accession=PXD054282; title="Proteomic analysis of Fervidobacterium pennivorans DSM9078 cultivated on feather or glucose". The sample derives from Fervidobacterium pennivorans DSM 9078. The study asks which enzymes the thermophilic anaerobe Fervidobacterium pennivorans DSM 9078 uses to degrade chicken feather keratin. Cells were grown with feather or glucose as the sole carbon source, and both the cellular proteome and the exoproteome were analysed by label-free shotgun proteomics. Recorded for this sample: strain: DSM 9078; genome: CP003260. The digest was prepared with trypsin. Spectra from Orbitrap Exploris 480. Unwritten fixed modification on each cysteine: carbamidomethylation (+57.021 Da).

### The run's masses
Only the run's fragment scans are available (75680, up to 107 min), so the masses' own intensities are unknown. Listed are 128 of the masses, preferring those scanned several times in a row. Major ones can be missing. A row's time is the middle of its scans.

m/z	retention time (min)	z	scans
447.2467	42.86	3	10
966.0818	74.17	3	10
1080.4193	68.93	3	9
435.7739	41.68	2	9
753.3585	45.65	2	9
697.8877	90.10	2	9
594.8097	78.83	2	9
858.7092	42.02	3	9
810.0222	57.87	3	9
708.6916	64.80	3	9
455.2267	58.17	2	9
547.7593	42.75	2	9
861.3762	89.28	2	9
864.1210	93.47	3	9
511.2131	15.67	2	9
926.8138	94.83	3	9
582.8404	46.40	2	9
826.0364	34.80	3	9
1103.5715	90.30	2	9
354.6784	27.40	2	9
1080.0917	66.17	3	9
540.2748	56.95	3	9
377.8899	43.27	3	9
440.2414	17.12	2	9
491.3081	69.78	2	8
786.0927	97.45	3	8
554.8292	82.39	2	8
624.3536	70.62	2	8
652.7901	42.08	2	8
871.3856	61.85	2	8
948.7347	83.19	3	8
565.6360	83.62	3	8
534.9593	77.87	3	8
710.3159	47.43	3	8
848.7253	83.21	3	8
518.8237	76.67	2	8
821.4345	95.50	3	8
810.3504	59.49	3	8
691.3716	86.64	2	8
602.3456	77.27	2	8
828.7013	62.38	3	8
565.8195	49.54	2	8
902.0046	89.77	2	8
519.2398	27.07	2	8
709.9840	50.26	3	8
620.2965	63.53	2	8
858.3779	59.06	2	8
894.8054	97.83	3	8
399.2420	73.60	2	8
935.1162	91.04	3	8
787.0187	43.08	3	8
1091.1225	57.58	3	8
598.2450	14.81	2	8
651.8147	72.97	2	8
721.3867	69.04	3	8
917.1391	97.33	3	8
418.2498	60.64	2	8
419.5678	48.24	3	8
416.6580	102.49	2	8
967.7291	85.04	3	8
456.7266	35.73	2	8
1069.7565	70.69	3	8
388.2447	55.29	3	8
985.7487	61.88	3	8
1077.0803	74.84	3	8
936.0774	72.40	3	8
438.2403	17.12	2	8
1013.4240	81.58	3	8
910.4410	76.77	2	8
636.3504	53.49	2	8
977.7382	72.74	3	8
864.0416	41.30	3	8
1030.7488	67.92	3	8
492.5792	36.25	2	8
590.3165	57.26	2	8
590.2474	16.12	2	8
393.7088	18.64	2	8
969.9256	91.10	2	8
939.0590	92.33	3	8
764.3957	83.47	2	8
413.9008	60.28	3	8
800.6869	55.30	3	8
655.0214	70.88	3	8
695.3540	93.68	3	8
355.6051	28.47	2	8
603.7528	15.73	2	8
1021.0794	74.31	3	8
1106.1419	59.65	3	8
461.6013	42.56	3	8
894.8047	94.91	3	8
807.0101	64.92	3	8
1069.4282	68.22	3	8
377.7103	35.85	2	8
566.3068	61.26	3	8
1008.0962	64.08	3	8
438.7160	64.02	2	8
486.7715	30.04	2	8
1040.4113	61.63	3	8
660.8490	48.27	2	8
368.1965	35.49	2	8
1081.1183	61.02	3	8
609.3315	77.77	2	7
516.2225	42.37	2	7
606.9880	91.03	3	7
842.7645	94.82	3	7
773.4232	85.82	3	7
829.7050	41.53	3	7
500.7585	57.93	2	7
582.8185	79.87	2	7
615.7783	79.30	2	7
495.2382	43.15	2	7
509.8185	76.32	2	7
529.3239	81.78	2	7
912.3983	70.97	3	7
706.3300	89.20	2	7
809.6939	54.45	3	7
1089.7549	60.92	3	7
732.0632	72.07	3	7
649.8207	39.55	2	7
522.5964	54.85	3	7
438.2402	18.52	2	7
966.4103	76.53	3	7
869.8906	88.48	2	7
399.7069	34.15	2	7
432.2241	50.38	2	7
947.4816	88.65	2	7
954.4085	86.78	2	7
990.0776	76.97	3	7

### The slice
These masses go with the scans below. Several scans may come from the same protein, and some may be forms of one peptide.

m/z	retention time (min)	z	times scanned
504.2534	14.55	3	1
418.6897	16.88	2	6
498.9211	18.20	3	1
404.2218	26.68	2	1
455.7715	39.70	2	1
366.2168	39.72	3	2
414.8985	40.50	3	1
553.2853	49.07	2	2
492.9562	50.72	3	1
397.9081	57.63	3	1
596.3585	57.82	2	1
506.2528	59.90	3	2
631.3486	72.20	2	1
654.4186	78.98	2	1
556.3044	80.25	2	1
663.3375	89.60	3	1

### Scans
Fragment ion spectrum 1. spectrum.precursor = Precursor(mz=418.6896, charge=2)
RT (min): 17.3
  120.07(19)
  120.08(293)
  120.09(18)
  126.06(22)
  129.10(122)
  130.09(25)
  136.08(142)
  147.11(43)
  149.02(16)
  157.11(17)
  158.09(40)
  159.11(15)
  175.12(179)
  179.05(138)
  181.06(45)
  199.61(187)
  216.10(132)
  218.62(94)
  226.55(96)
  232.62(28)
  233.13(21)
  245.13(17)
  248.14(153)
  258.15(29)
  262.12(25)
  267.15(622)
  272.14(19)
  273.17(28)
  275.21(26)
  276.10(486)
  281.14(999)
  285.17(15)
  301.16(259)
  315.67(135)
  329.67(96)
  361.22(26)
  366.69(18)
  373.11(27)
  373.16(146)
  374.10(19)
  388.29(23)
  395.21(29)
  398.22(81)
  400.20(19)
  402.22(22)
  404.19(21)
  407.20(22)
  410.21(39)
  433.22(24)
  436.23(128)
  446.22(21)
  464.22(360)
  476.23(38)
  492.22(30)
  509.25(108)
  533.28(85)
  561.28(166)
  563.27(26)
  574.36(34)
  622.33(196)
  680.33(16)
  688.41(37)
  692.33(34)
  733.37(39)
Peak annotations: no assignments
Assignment: no confident match

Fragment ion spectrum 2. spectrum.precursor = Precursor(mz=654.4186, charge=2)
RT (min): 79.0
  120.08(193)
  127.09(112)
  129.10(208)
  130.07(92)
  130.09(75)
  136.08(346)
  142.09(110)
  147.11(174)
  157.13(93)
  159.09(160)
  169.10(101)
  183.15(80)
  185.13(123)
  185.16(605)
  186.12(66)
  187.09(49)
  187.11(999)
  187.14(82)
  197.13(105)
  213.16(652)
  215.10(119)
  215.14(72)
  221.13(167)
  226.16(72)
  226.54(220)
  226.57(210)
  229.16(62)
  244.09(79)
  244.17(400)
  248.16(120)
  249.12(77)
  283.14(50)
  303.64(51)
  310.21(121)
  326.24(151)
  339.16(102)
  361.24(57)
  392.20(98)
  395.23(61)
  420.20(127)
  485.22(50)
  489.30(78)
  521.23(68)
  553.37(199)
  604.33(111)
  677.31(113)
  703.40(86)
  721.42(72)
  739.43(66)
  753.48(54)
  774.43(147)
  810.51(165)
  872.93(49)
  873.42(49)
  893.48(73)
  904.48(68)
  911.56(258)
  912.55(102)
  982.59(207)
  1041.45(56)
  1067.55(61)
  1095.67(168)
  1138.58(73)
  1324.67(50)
Peak annotations: 213.16 -> b2 | 185.16 -> a2 | 244.17 -> y2 | 911.56 -> y9 | 129.10 -> y1-H2O | 982.59 -> y10 | 553.37 -> y5 | 147.11 -> y1 | 1095.67 -> y11 | 810.51 -> y8 | 326.24 -> b3 | 310.21 -> internal-LPV | 130.09 -> y1-NH3 | 226.16 -> y2-H2O | 753.48 -> y7
Assignment: LVLATGSLPVIPK
Reliability: 0.99
Probable co-eluting peptide: DVPANHWAYEAVDQLTK (3+, m/z 652.99): 215.10 -> b2 | 248.16 -> y2 | 361.24 -> y3 | 489.30 -> y4 | 604.33 -> y5 | 703.40 -> y6 | 774.43 -> y7

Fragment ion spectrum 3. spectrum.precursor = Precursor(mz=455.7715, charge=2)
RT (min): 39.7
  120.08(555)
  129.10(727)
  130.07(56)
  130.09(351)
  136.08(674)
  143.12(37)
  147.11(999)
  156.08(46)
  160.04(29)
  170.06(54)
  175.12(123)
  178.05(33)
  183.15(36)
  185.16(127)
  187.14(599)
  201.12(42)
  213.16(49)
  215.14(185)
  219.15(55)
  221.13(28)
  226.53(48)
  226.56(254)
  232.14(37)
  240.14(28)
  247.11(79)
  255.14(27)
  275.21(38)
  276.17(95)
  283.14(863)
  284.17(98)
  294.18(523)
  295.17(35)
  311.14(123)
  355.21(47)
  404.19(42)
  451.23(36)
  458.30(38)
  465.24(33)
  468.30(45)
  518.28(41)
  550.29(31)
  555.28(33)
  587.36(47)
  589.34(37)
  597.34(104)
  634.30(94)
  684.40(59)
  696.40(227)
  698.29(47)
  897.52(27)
Peak annotations: 147.11 -> y1 | 129.10 -> y1-H2O | 187.14 -> a2 | 130.09 -> y1-NH3 | 696.40 -> y6 | 215.14 -> b2 | 597.34 -> y5 | 284.17 -> y2 | 355.21 -> y3 | 468.30 -> y4 | 451.23 -> internal-EIAH
Assignment: TLVEIAHK
Reliability: 0.99

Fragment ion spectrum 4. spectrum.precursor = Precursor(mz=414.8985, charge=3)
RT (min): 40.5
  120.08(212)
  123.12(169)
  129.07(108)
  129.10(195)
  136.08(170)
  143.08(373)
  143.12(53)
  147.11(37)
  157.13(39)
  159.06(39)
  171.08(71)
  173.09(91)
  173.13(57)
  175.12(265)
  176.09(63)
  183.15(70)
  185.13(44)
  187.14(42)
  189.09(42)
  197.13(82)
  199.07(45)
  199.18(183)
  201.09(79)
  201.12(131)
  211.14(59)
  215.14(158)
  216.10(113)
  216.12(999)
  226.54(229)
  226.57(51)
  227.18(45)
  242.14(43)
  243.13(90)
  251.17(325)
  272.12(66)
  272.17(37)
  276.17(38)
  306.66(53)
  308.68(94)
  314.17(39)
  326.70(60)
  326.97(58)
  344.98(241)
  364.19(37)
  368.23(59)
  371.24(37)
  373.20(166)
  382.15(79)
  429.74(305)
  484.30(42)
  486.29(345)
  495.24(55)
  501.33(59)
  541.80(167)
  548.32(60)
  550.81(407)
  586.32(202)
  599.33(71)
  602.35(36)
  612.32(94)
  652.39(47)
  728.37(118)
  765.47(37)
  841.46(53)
Peak annotations: 550.81 -> y9++ | 143.08 -> b2 | 486.29 -> y8++ | 251.17 -> y4++ | 429.74 -> y7++ | 175.12 -> y1 | 586.32 -> y10++ | 541.80 -> y9-H2O++ | 373.20 -> y6++ | 728.37 -> y6-NH3 | 308.68 -> y5++ | 599.33 -> y5-NH3 | 272.12 -> b3 | 501.33 -> y4 | 841.46 -> y7-NH3 | 484.30 -> y4-NH3 | 314.17 -> internal-AEL | 364.19 -> y6-H2O++
Assignment: AAELIEDGLRR
Reliability: 0.99

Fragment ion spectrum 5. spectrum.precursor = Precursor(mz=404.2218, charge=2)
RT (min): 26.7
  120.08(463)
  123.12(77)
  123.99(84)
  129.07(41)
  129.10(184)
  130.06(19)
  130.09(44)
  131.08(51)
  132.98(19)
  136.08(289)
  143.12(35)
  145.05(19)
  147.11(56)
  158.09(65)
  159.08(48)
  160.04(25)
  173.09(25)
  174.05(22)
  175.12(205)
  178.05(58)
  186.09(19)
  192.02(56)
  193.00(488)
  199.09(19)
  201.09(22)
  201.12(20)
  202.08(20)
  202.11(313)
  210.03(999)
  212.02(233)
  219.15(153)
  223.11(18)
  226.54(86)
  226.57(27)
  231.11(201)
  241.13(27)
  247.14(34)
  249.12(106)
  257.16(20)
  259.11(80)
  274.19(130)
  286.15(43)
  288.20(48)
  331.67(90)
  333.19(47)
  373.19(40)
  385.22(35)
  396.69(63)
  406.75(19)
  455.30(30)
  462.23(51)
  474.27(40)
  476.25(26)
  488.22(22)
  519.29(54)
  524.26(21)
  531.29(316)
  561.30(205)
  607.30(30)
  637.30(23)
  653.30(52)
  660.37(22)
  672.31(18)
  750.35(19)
Peak annotations: 120.08 -> imm. F | 175.12 -> y1 | 561.30 -> y5 | 219.15 -> a2 | 158.09 -> y1-NH3 | 462.23 -> y4 | 333.19 -> y3 | 247.14 -> b2 | 660.37 -> y6 | 223.11 -> y4-NH3++
Assignment: FVVEGTR
Reliability: 0.80

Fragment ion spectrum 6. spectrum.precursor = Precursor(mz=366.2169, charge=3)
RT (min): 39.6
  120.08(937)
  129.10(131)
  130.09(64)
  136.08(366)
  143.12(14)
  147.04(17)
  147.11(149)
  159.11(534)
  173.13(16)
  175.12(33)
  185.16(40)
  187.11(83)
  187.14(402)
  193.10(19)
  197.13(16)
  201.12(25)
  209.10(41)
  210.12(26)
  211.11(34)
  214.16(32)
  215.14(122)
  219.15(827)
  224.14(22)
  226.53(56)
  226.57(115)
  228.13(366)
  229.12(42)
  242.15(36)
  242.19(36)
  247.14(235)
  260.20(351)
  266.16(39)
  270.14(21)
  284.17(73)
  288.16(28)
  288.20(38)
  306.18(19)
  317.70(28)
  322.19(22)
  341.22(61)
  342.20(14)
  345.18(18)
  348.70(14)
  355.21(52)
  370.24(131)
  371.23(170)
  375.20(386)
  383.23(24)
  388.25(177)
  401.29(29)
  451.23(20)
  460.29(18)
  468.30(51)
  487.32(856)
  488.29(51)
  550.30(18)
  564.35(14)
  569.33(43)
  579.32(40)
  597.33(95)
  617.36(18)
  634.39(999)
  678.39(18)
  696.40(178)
Compared with scan 3, this peptide measures about 186.10 Da heavier. Shared peaks include scan 3's y1, y2, y3, y4, y5 and y6.
Peak annotations: 159.11 -> a2 | 696.40 -> y6 | 147.11 -> y1 | 129.10 -> y1-H2O | 597.33 -> y5 | 187.11 -> b2 | 284.17 -> y2 | 130.09 -> y1-NH3 | 355.21 -> y3 | 468.30 -> y4 | 579.32 -> y5-H2O | 266.16 -> y2-H2O | 288.16 -> b3 | 383.23 -> b4-H2O | 270.14 -> b3-H2O | 678.39 -> y6-H2O | 348.70 -> y6++
Assignment: SVTLVEIAHK
Reliability: 0.99

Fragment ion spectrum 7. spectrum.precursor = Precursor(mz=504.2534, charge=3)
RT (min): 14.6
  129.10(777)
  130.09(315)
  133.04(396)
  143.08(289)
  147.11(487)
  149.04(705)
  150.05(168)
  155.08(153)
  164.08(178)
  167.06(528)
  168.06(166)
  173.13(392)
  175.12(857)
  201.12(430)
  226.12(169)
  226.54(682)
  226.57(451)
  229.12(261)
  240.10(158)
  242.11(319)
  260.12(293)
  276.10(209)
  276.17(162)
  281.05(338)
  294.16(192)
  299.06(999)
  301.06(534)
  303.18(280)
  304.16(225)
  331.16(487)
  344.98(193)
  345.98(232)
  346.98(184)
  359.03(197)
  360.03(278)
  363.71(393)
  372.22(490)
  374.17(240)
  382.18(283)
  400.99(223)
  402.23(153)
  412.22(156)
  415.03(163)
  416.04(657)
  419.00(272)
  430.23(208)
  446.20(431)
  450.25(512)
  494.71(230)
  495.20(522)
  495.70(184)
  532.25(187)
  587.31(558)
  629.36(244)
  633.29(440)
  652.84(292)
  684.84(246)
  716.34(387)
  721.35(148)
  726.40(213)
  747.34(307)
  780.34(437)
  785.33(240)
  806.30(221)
Peak annotations: 129.10 -> y1-H2O | 372.22 -> y4 | 147.11 -> y1 | 201.12 -> y2-NH3 | 363.71 -> y8++ | 130.09 -> y1-NH3 | 652.84 -> y13-CH4SO++ | 143.08 -> b2 | 684.84 -> y13++ | 629.36 -> y7 | 785.33 -> b7
Assignment: AASM(+15.99)DRHPGSLPGAK
Reliability: 0.90

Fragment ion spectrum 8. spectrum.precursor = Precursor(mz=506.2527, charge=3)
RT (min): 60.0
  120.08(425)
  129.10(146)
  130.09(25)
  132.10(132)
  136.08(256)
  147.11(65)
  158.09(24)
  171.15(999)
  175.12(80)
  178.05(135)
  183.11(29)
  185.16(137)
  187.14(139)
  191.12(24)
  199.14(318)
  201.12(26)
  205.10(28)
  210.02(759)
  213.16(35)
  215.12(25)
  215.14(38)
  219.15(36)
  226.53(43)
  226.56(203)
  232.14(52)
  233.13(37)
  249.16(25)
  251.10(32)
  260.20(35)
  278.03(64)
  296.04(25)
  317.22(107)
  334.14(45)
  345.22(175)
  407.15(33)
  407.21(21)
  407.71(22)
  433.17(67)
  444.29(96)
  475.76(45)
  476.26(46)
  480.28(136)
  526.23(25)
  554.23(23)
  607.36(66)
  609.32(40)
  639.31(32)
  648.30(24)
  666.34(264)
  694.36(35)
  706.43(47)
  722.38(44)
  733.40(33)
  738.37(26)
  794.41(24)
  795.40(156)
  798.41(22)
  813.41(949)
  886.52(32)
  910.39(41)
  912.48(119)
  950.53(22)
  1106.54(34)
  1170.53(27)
Peak annotations: 120.08 -> imm. F | 136.08 -> imm. Y | 345.22 -> y3 | 444.29 -> y4 | 175.12 -> y1 | 607.36 -> y5 | 232.14 -> y2 | 722.38 -> y6 | 910.39 -> b8 | 1170.53 -> y10 | 215.12 -> y2-NH3 | 158.09 -> y1-NH3 | 648.30 -> b6 | 191.12 -> a2
Assignment: FAKEDGFDYVIGR
Reliability: 0.99

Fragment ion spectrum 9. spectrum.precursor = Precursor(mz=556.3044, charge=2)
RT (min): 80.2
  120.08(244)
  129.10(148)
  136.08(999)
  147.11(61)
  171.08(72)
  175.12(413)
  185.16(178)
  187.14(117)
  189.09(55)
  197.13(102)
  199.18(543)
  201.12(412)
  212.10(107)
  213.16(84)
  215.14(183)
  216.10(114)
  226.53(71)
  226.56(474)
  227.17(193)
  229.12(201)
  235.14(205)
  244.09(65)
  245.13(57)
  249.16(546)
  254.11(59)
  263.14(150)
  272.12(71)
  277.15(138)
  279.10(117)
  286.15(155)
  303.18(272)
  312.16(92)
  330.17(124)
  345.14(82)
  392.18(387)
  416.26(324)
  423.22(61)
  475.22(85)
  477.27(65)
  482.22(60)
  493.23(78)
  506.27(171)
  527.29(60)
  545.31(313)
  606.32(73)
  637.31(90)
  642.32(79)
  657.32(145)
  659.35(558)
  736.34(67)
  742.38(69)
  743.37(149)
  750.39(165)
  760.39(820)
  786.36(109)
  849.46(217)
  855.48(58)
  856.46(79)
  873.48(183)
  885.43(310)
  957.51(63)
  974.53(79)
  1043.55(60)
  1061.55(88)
Peak annotations: 199.18 -> a2 | 885.43 -> y7 | 120.08 -> imm. F | 227.17 -> b2 | 129.10 -> y1-H2O | 657.32 -> y5 | 786.36 -> y6 | 147.11 -> y1 | 423.22 -> y3
Assignment: LIVESFFEK
Reliability: 0.80
Runners-up: YVVLMPFSR, 0.05
The fragments do not clearly separate these candidates.

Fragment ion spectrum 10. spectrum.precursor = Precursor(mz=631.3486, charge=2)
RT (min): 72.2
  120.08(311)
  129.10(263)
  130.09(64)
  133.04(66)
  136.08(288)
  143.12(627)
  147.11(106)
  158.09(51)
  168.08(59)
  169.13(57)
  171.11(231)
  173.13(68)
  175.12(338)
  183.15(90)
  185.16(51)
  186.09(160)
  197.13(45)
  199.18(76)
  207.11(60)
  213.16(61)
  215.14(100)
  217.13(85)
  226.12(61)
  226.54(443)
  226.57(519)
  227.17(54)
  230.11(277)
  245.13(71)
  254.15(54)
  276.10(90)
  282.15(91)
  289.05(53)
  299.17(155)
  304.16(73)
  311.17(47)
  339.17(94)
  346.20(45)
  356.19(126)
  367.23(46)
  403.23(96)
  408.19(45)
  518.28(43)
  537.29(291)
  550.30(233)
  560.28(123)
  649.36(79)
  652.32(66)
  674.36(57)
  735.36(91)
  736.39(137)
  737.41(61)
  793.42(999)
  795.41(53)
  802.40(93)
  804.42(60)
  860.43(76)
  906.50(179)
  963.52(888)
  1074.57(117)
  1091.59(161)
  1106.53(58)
Peak annotations: 793.42 -> y7 | 963.52 -> y9 | 143.12 -> a2 | 175.12 -> y1 | 120.08 -> imm. F | 537.29 -> y10-H2O++ | 550.30 -> y4 | 171.11 -> b2 | 906.50 -> y8 | 1091.59 -> y10 | 186.09 -> internal-QG | 299.17 -> b3 | 736.39 -> y6 | 356.19 -> b4 | 403.23 -> y3 | 339.17 -> b4-NH3 | 282.15 -> b3-NH3 | 649.36 -> y5 | 304.16 -> y2 | 158.09 -> y1-NH3
Assignment: GIQGLGSVFVER
Reliability: 0.99

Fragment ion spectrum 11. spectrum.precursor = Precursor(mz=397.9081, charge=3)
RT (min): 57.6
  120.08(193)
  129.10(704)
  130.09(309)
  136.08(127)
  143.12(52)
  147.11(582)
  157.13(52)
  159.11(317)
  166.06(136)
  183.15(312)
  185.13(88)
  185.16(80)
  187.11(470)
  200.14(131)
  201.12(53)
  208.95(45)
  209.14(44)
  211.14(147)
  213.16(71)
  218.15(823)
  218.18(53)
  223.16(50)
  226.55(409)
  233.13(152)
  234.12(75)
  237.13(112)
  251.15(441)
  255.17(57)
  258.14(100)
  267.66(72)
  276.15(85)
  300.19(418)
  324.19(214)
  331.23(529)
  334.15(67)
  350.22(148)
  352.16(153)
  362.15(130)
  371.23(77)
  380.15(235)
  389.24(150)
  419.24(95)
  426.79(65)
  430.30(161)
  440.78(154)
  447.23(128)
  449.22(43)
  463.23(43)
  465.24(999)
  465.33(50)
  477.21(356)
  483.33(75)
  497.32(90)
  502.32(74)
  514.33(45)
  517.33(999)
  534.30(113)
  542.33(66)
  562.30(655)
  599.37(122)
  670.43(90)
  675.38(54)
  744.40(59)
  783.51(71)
Peak annotations: 465.24 -> b4 | 517.33 -> y5 | 218.15 -> y2 | 129.10 -> y1-H2O | 562.30 -> b5 | 147.11 -> y1 | 331.23 -> y3 | 187.11 -> internal-SV | 251.15 -> b2 | 300.19 -> internal-ISV | 159.11 -> internal-SV-CO | 183.15 -> internal-PI-CO | 130.09 -> y1-NH3 | 430.30 -> y4 | 352.16 -> internal-HVD | 233.13 -> b4++ | 350.22 -> b3 | 211.14 -> internal-PI | 200.14 -> y2-H2O | 447.23 -> b4-H2O | 534.30 -> a5 | 237.13 -> internal-HV | 185.13 -> internal-IA | 185.16 -> internal-VI-CO | 371.23 -> internal-SVIA | 213.16 -> internal-VI | 744.40 -> b7-H2O | 675.38 -> b6 | 201.12 -> y2-NH3 | 157.13 -> internal-IA-CO | 223.16 -> a2 | 209.14 -> internal-HV-CO
Assignment: LHVDPISVIAK
Reliability: 0.99

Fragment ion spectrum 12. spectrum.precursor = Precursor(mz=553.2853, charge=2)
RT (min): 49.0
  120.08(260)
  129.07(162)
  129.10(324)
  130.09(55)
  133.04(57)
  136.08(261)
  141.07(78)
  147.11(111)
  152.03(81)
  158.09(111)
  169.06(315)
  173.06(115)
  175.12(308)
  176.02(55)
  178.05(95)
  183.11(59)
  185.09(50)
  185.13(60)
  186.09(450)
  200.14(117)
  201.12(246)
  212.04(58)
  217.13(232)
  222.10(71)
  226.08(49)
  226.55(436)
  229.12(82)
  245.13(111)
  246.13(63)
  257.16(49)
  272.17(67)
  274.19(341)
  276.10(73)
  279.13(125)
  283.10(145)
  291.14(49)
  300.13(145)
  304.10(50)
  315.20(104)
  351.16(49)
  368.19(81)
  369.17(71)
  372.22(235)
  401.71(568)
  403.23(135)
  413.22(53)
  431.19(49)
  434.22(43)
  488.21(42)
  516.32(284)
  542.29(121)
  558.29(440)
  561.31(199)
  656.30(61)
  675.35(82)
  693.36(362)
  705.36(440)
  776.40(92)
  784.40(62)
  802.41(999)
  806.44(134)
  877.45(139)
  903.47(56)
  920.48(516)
Peak annotations: 175.12 -> y1 | 120.08 -> imm. F | 201.12 -> a2 | 561.31 -> y5 | 877.45 -> y8 | 158.09 -> y1-NH3 | 776.40 -> y7 | 229.12 -> b2 | 675.35 -> y6
Assignment: DLTTNPAFAR
Reliability: 0.85

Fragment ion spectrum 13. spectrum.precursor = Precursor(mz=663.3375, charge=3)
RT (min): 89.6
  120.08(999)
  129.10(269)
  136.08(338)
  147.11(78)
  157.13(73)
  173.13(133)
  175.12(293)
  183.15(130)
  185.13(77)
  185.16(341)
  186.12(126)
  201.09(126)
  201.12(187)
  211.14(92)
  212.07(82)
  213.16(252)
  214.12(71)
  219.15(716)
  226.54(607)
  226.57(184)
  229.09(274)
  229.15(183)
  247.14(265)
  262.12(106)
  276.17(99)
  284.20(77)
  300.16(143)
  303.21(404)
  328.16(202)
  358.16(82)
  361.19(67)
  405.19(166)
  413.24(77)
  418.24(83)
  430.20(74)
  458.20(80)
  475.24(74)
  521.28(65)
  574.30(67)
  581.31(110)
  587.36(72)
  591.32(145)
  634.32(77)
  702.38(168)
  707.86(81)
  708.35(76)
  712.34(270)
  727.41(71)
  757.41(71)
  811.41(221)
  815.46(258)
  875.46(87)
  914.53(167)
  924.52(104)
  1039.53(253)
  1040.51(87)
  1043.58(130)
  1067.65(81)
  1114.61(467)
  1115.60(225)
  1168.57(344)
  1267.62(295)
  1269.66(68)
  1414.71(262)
Peak annotations: 120.08 -> imm. F | 219.15 -> a2 | 303.21 -> y2 | 1168.57 -> y9 | 185.16 -> internal-LV-CO | 136.08 -> imm. Y | 1267.62 -> y10 | 175.12 -> y1 | 229.09 -> internal-NN | 712.34 -> y5 | 247.14 -> b2 | 1414.71 -> y11 | 1039.53 -> y8 | 213.16 -> internal-LV | 811.41 -> y6 | 328.16 -> internal-NNV | 186.12 -> internal-NV-CO | 581.31 -> y4 | 262.12 -> internal-FN | 418.24 -> y3 | 358.16 -> internal-EDL | 707.86 -> y11++ | 458.20 -> b4-NH3 | 634.32 -> y10++ | 475.24 -> b4 | 214.12 -> internal-NV | 361.19 -> b3 | 574.30 -> b5
Assignment: VFNNVFVEDLVMYDKR
Reliability: 0.99

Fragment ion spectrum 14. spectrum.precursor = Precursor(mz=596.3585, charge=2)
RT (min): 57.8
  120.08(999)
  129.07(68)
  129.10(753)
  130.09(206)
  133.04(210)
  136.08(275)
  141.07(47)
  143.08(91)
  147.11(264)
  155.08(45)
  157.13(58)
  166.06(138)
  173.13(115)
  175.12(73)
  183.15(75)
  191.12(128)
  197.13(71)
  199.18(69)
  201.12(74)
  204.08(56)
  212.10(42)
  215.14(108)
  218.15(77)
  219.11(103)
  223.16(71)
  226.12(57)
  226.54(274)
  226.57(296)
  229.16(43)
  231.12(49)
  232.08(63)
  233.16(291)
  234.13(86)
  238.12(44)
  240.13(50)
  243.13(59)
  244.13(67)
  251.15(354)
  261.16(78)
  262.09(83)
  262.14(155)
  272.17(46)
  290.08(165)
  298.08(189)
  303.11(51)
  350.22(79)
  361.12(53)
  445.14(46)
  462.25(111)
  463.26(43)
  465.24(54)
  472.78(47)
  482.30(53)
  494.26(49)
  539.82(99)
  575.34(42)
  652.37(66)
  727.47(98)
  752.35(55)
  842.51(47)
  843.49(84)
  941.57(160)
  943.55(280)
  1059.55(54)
Same neutral mass as scan 11, at another charge and at about the same time. The peaks in common include scan 11's b2, b3, b4, y1 and y2.
Peak annotations: 129.10 -> y1-H2O | 251.15 -> b2 | 147.11 -> y1 | 130.09 -> y1-NH3 | 941.57 -> y9 | 539.82 -> y10++ | 727.47 -> y7 | 350.22 -> b3 | 218.15 -> y2 | 201.12 -> y2-NH3 | 223.16 -> a2 | 465.24 -> b4 | 842.51 -> y8
Assignment: LHVDPISVIAK
Reliability: 0.99

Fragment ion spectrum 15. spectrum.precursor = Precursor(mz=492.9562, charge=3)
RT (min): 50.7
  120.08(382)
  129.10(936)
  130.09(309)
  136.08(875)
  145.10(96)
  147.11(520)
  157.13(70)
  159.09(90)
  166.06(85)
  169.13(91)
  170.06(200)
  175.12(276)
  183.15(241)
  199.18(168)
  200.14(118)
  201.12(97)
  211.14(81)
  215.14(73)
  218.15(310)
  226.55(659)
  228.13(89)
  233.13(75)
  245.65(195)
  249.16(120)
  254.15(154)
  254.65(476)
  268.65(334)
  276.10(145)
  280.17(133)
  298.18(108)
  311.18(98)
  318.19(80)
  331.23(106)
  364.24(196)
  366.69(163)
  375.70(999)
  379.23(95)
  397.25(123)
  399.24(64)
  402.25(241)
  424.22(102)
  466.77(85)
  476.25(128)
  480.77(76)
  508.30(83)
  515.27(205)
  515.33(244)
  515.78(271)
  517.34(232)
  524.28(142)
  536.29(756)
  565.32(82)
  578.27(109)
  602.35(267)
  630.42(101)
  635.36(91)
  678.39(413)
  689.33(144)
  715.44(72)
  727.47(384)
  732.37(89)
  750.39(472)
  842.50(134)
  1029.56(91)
Against scan 11, this peptide measures about 285.14 Da heavier. Recurring here: that scan's y1, y2, y3 and y5. Moved by the same mass, divided by the ion's charge: scan 11's b2 to 536.29 (b4 here), b3 to 635.36 (b5 here), b4 to 750.39 (b6 here), b4++ to 375.70 (b6++ here).
Peak annotations: 375.70 -> b6++ | 129.10 -> y1-H2O | 536.29 -> b4 | 147.11 -> y1 | 750.39 -> b6 | 727.47 -> y7 | 268.65 -> b4++ | 218.15 -> y2 | 130.09 -> y1-NH3 | 183.15 -> internal-PI-CO | 517.34 -> y5 | 364.24 -> y7++ | 366.69 -> b6-H2O++ | 524.28 -> b9++ | 842.50 -> y8 | 280.17 -> internal-PIS-H2O | 397.25 -> internal-PISV | 200.14 -> y2-H2O | 298.18 -> internal-PIS | 331.23 -> y3 | 424.22 -> b7++ | 630.42 -> y6 | 201.12 -> y2-NH3 | 635.36 -> b5 | 1029.56 -> b9-H2O | 732.37 -> b6-H2O | 508.30 -> a4 | 211.14 -> internal-PI | 318.19 -> b5++ | 480.77 -> b8++ | 399.24 -> b3
Assignment: ERLHVDPISVIAK
Reliability: 0.99

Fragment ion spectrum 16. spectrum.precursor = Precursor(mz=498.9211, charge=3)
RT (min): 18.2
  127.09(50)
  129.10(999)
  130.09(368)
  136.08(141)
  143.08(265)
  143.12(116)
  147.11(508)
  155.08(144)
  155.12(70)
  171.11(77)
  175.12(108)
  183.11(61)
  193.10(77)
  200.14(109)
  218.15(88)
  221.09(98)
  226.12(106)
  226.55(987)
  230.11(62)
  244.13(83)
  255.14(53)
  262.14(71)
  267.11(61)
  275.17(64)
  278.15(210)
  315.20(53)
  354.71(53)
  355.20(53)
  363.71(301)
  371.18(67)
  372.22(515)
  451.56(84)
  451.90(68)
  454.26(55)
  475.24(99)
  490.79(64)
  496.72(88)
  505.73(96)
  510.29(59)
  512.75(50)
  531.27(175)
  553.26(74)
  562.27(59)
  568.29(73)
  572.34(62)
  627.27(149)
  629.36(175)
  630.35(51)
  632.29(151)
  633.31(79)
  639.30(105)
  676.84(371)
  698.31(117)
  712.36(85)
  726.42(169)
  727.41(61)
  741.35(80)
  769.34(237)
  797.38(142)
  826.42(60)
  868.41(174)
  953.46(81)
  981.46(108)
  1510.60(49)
Relative to scan 7, the neutral mass is about 16.00 Da lighter. Recurring here: scan 7's b2, y1, y4, y7 and y8++. Moved by the same mass, divided by the ion's charge: that scan's b7 to 769.34, y13++ to 676.84.
Peak annotations: 129.10 -> y1-H2O | 372.22 -> y4 | 147.11 -> y1 | 676.84 -> y13++ | 130.09 -> y1-NH3 | 363.71 -> y8++ | 143.08 -> b2 | 769.34 -> b7 | 629.36 -> y7 | 726.42 -> y8 | 632.29 -> b6 | 155.08 -> internal-PG | 200.14 -> y2-H2O | 226.12 -> internal-PGA | 639.30 -> b13++ | 475.24 -> y14+++ | 505.73 -> b10++ | 496.72 -> b10-H2O++ | 218.15 -> y2 | 712.36 -> y14++ | 451.56 -> y13+++ | 741.35 -> a7 | 633.31 -> y12++ | 553.26 -> b11-H2O++ | 275.17 -> y3 | 230.11 -> b3 | 572.34 -> y6 | 562.27 -> b11++ | 510.29 -> y10++ | 355.20 -> y4-NH3 | 354.71 -> y8-H2O++ | 127.09 -> internal-PG-CO
Assignment: AASMDRHPGSLPGAK
Reliability: 0.99

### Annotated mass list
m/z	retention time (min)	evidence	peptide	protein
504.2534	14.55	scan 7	AASM(+15.99)DRHPGSLPGAK	NAD(FAD)-dependent dehydrogenase (H9UB01)
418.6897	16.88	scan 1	unassigned	-
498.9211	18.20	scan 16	AASMDRHPGSLPGAK	NAD(FAD)-dependent dehydrogenase (H9UB01)
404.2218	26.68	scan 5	FVVEGTR (uncertain)	thi4, if the peptide is right
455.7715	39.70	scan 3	TLVEIAHK	NAD(FAD)-dependent dehydrogenase (H9UB01)
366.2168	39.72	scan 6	SVTLVEIAHK	NAD(FAD)-dependent dehydrogenase (H9UB01)
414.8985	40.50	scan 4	AAELIEDGLRR	thi4
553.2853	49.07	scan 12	DLTTNPAFAR	Carbohydrate ABC transporter substrate-binding protein, CUT1 family (H9UE88)
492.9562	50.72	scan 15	ERLHVDPISVIAK	thi4
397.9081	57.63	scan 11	LHVDPISVIAK	thi4
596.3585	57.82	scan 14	LHVDPISVIAK	thi4
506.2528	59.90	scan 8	FAKEDGFDYVIGR	NAD(FAD)-dependent dehydrogenase (H9UB01)
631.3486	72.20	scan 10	GIQGLGSVFVER	dTTP/UTP pyrophosphatase (H9UB36)
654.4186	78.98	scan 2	LVLATGSLPVIPK	NAD(FAD)-dependent dehydrogenase (H9UB01)
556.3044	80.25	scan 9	LIVESFFEK (uncertain)	thi4, if the peptide is right
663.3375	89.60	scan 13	VFNNVFVEDLVMYDKR	thi4

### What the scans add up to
- Scans 2, 3, 6, 7, 8 and 16: 5 peptides of NAD(FAD)-dependent dehydrogenase (Ferpe_0559, H9UB01). These scans cover residues 101-113, 168-177 and 343-370 of its 451 residues.
- Scans 4, 11, 13, 14 and 15: 4 peptides of Thiamine thiazole synthase (thi4, H9UB76). These scans cover residues 119-134, 148-160 and 254-264 of its 275 residues. Scans 5 and 9 may belong here too.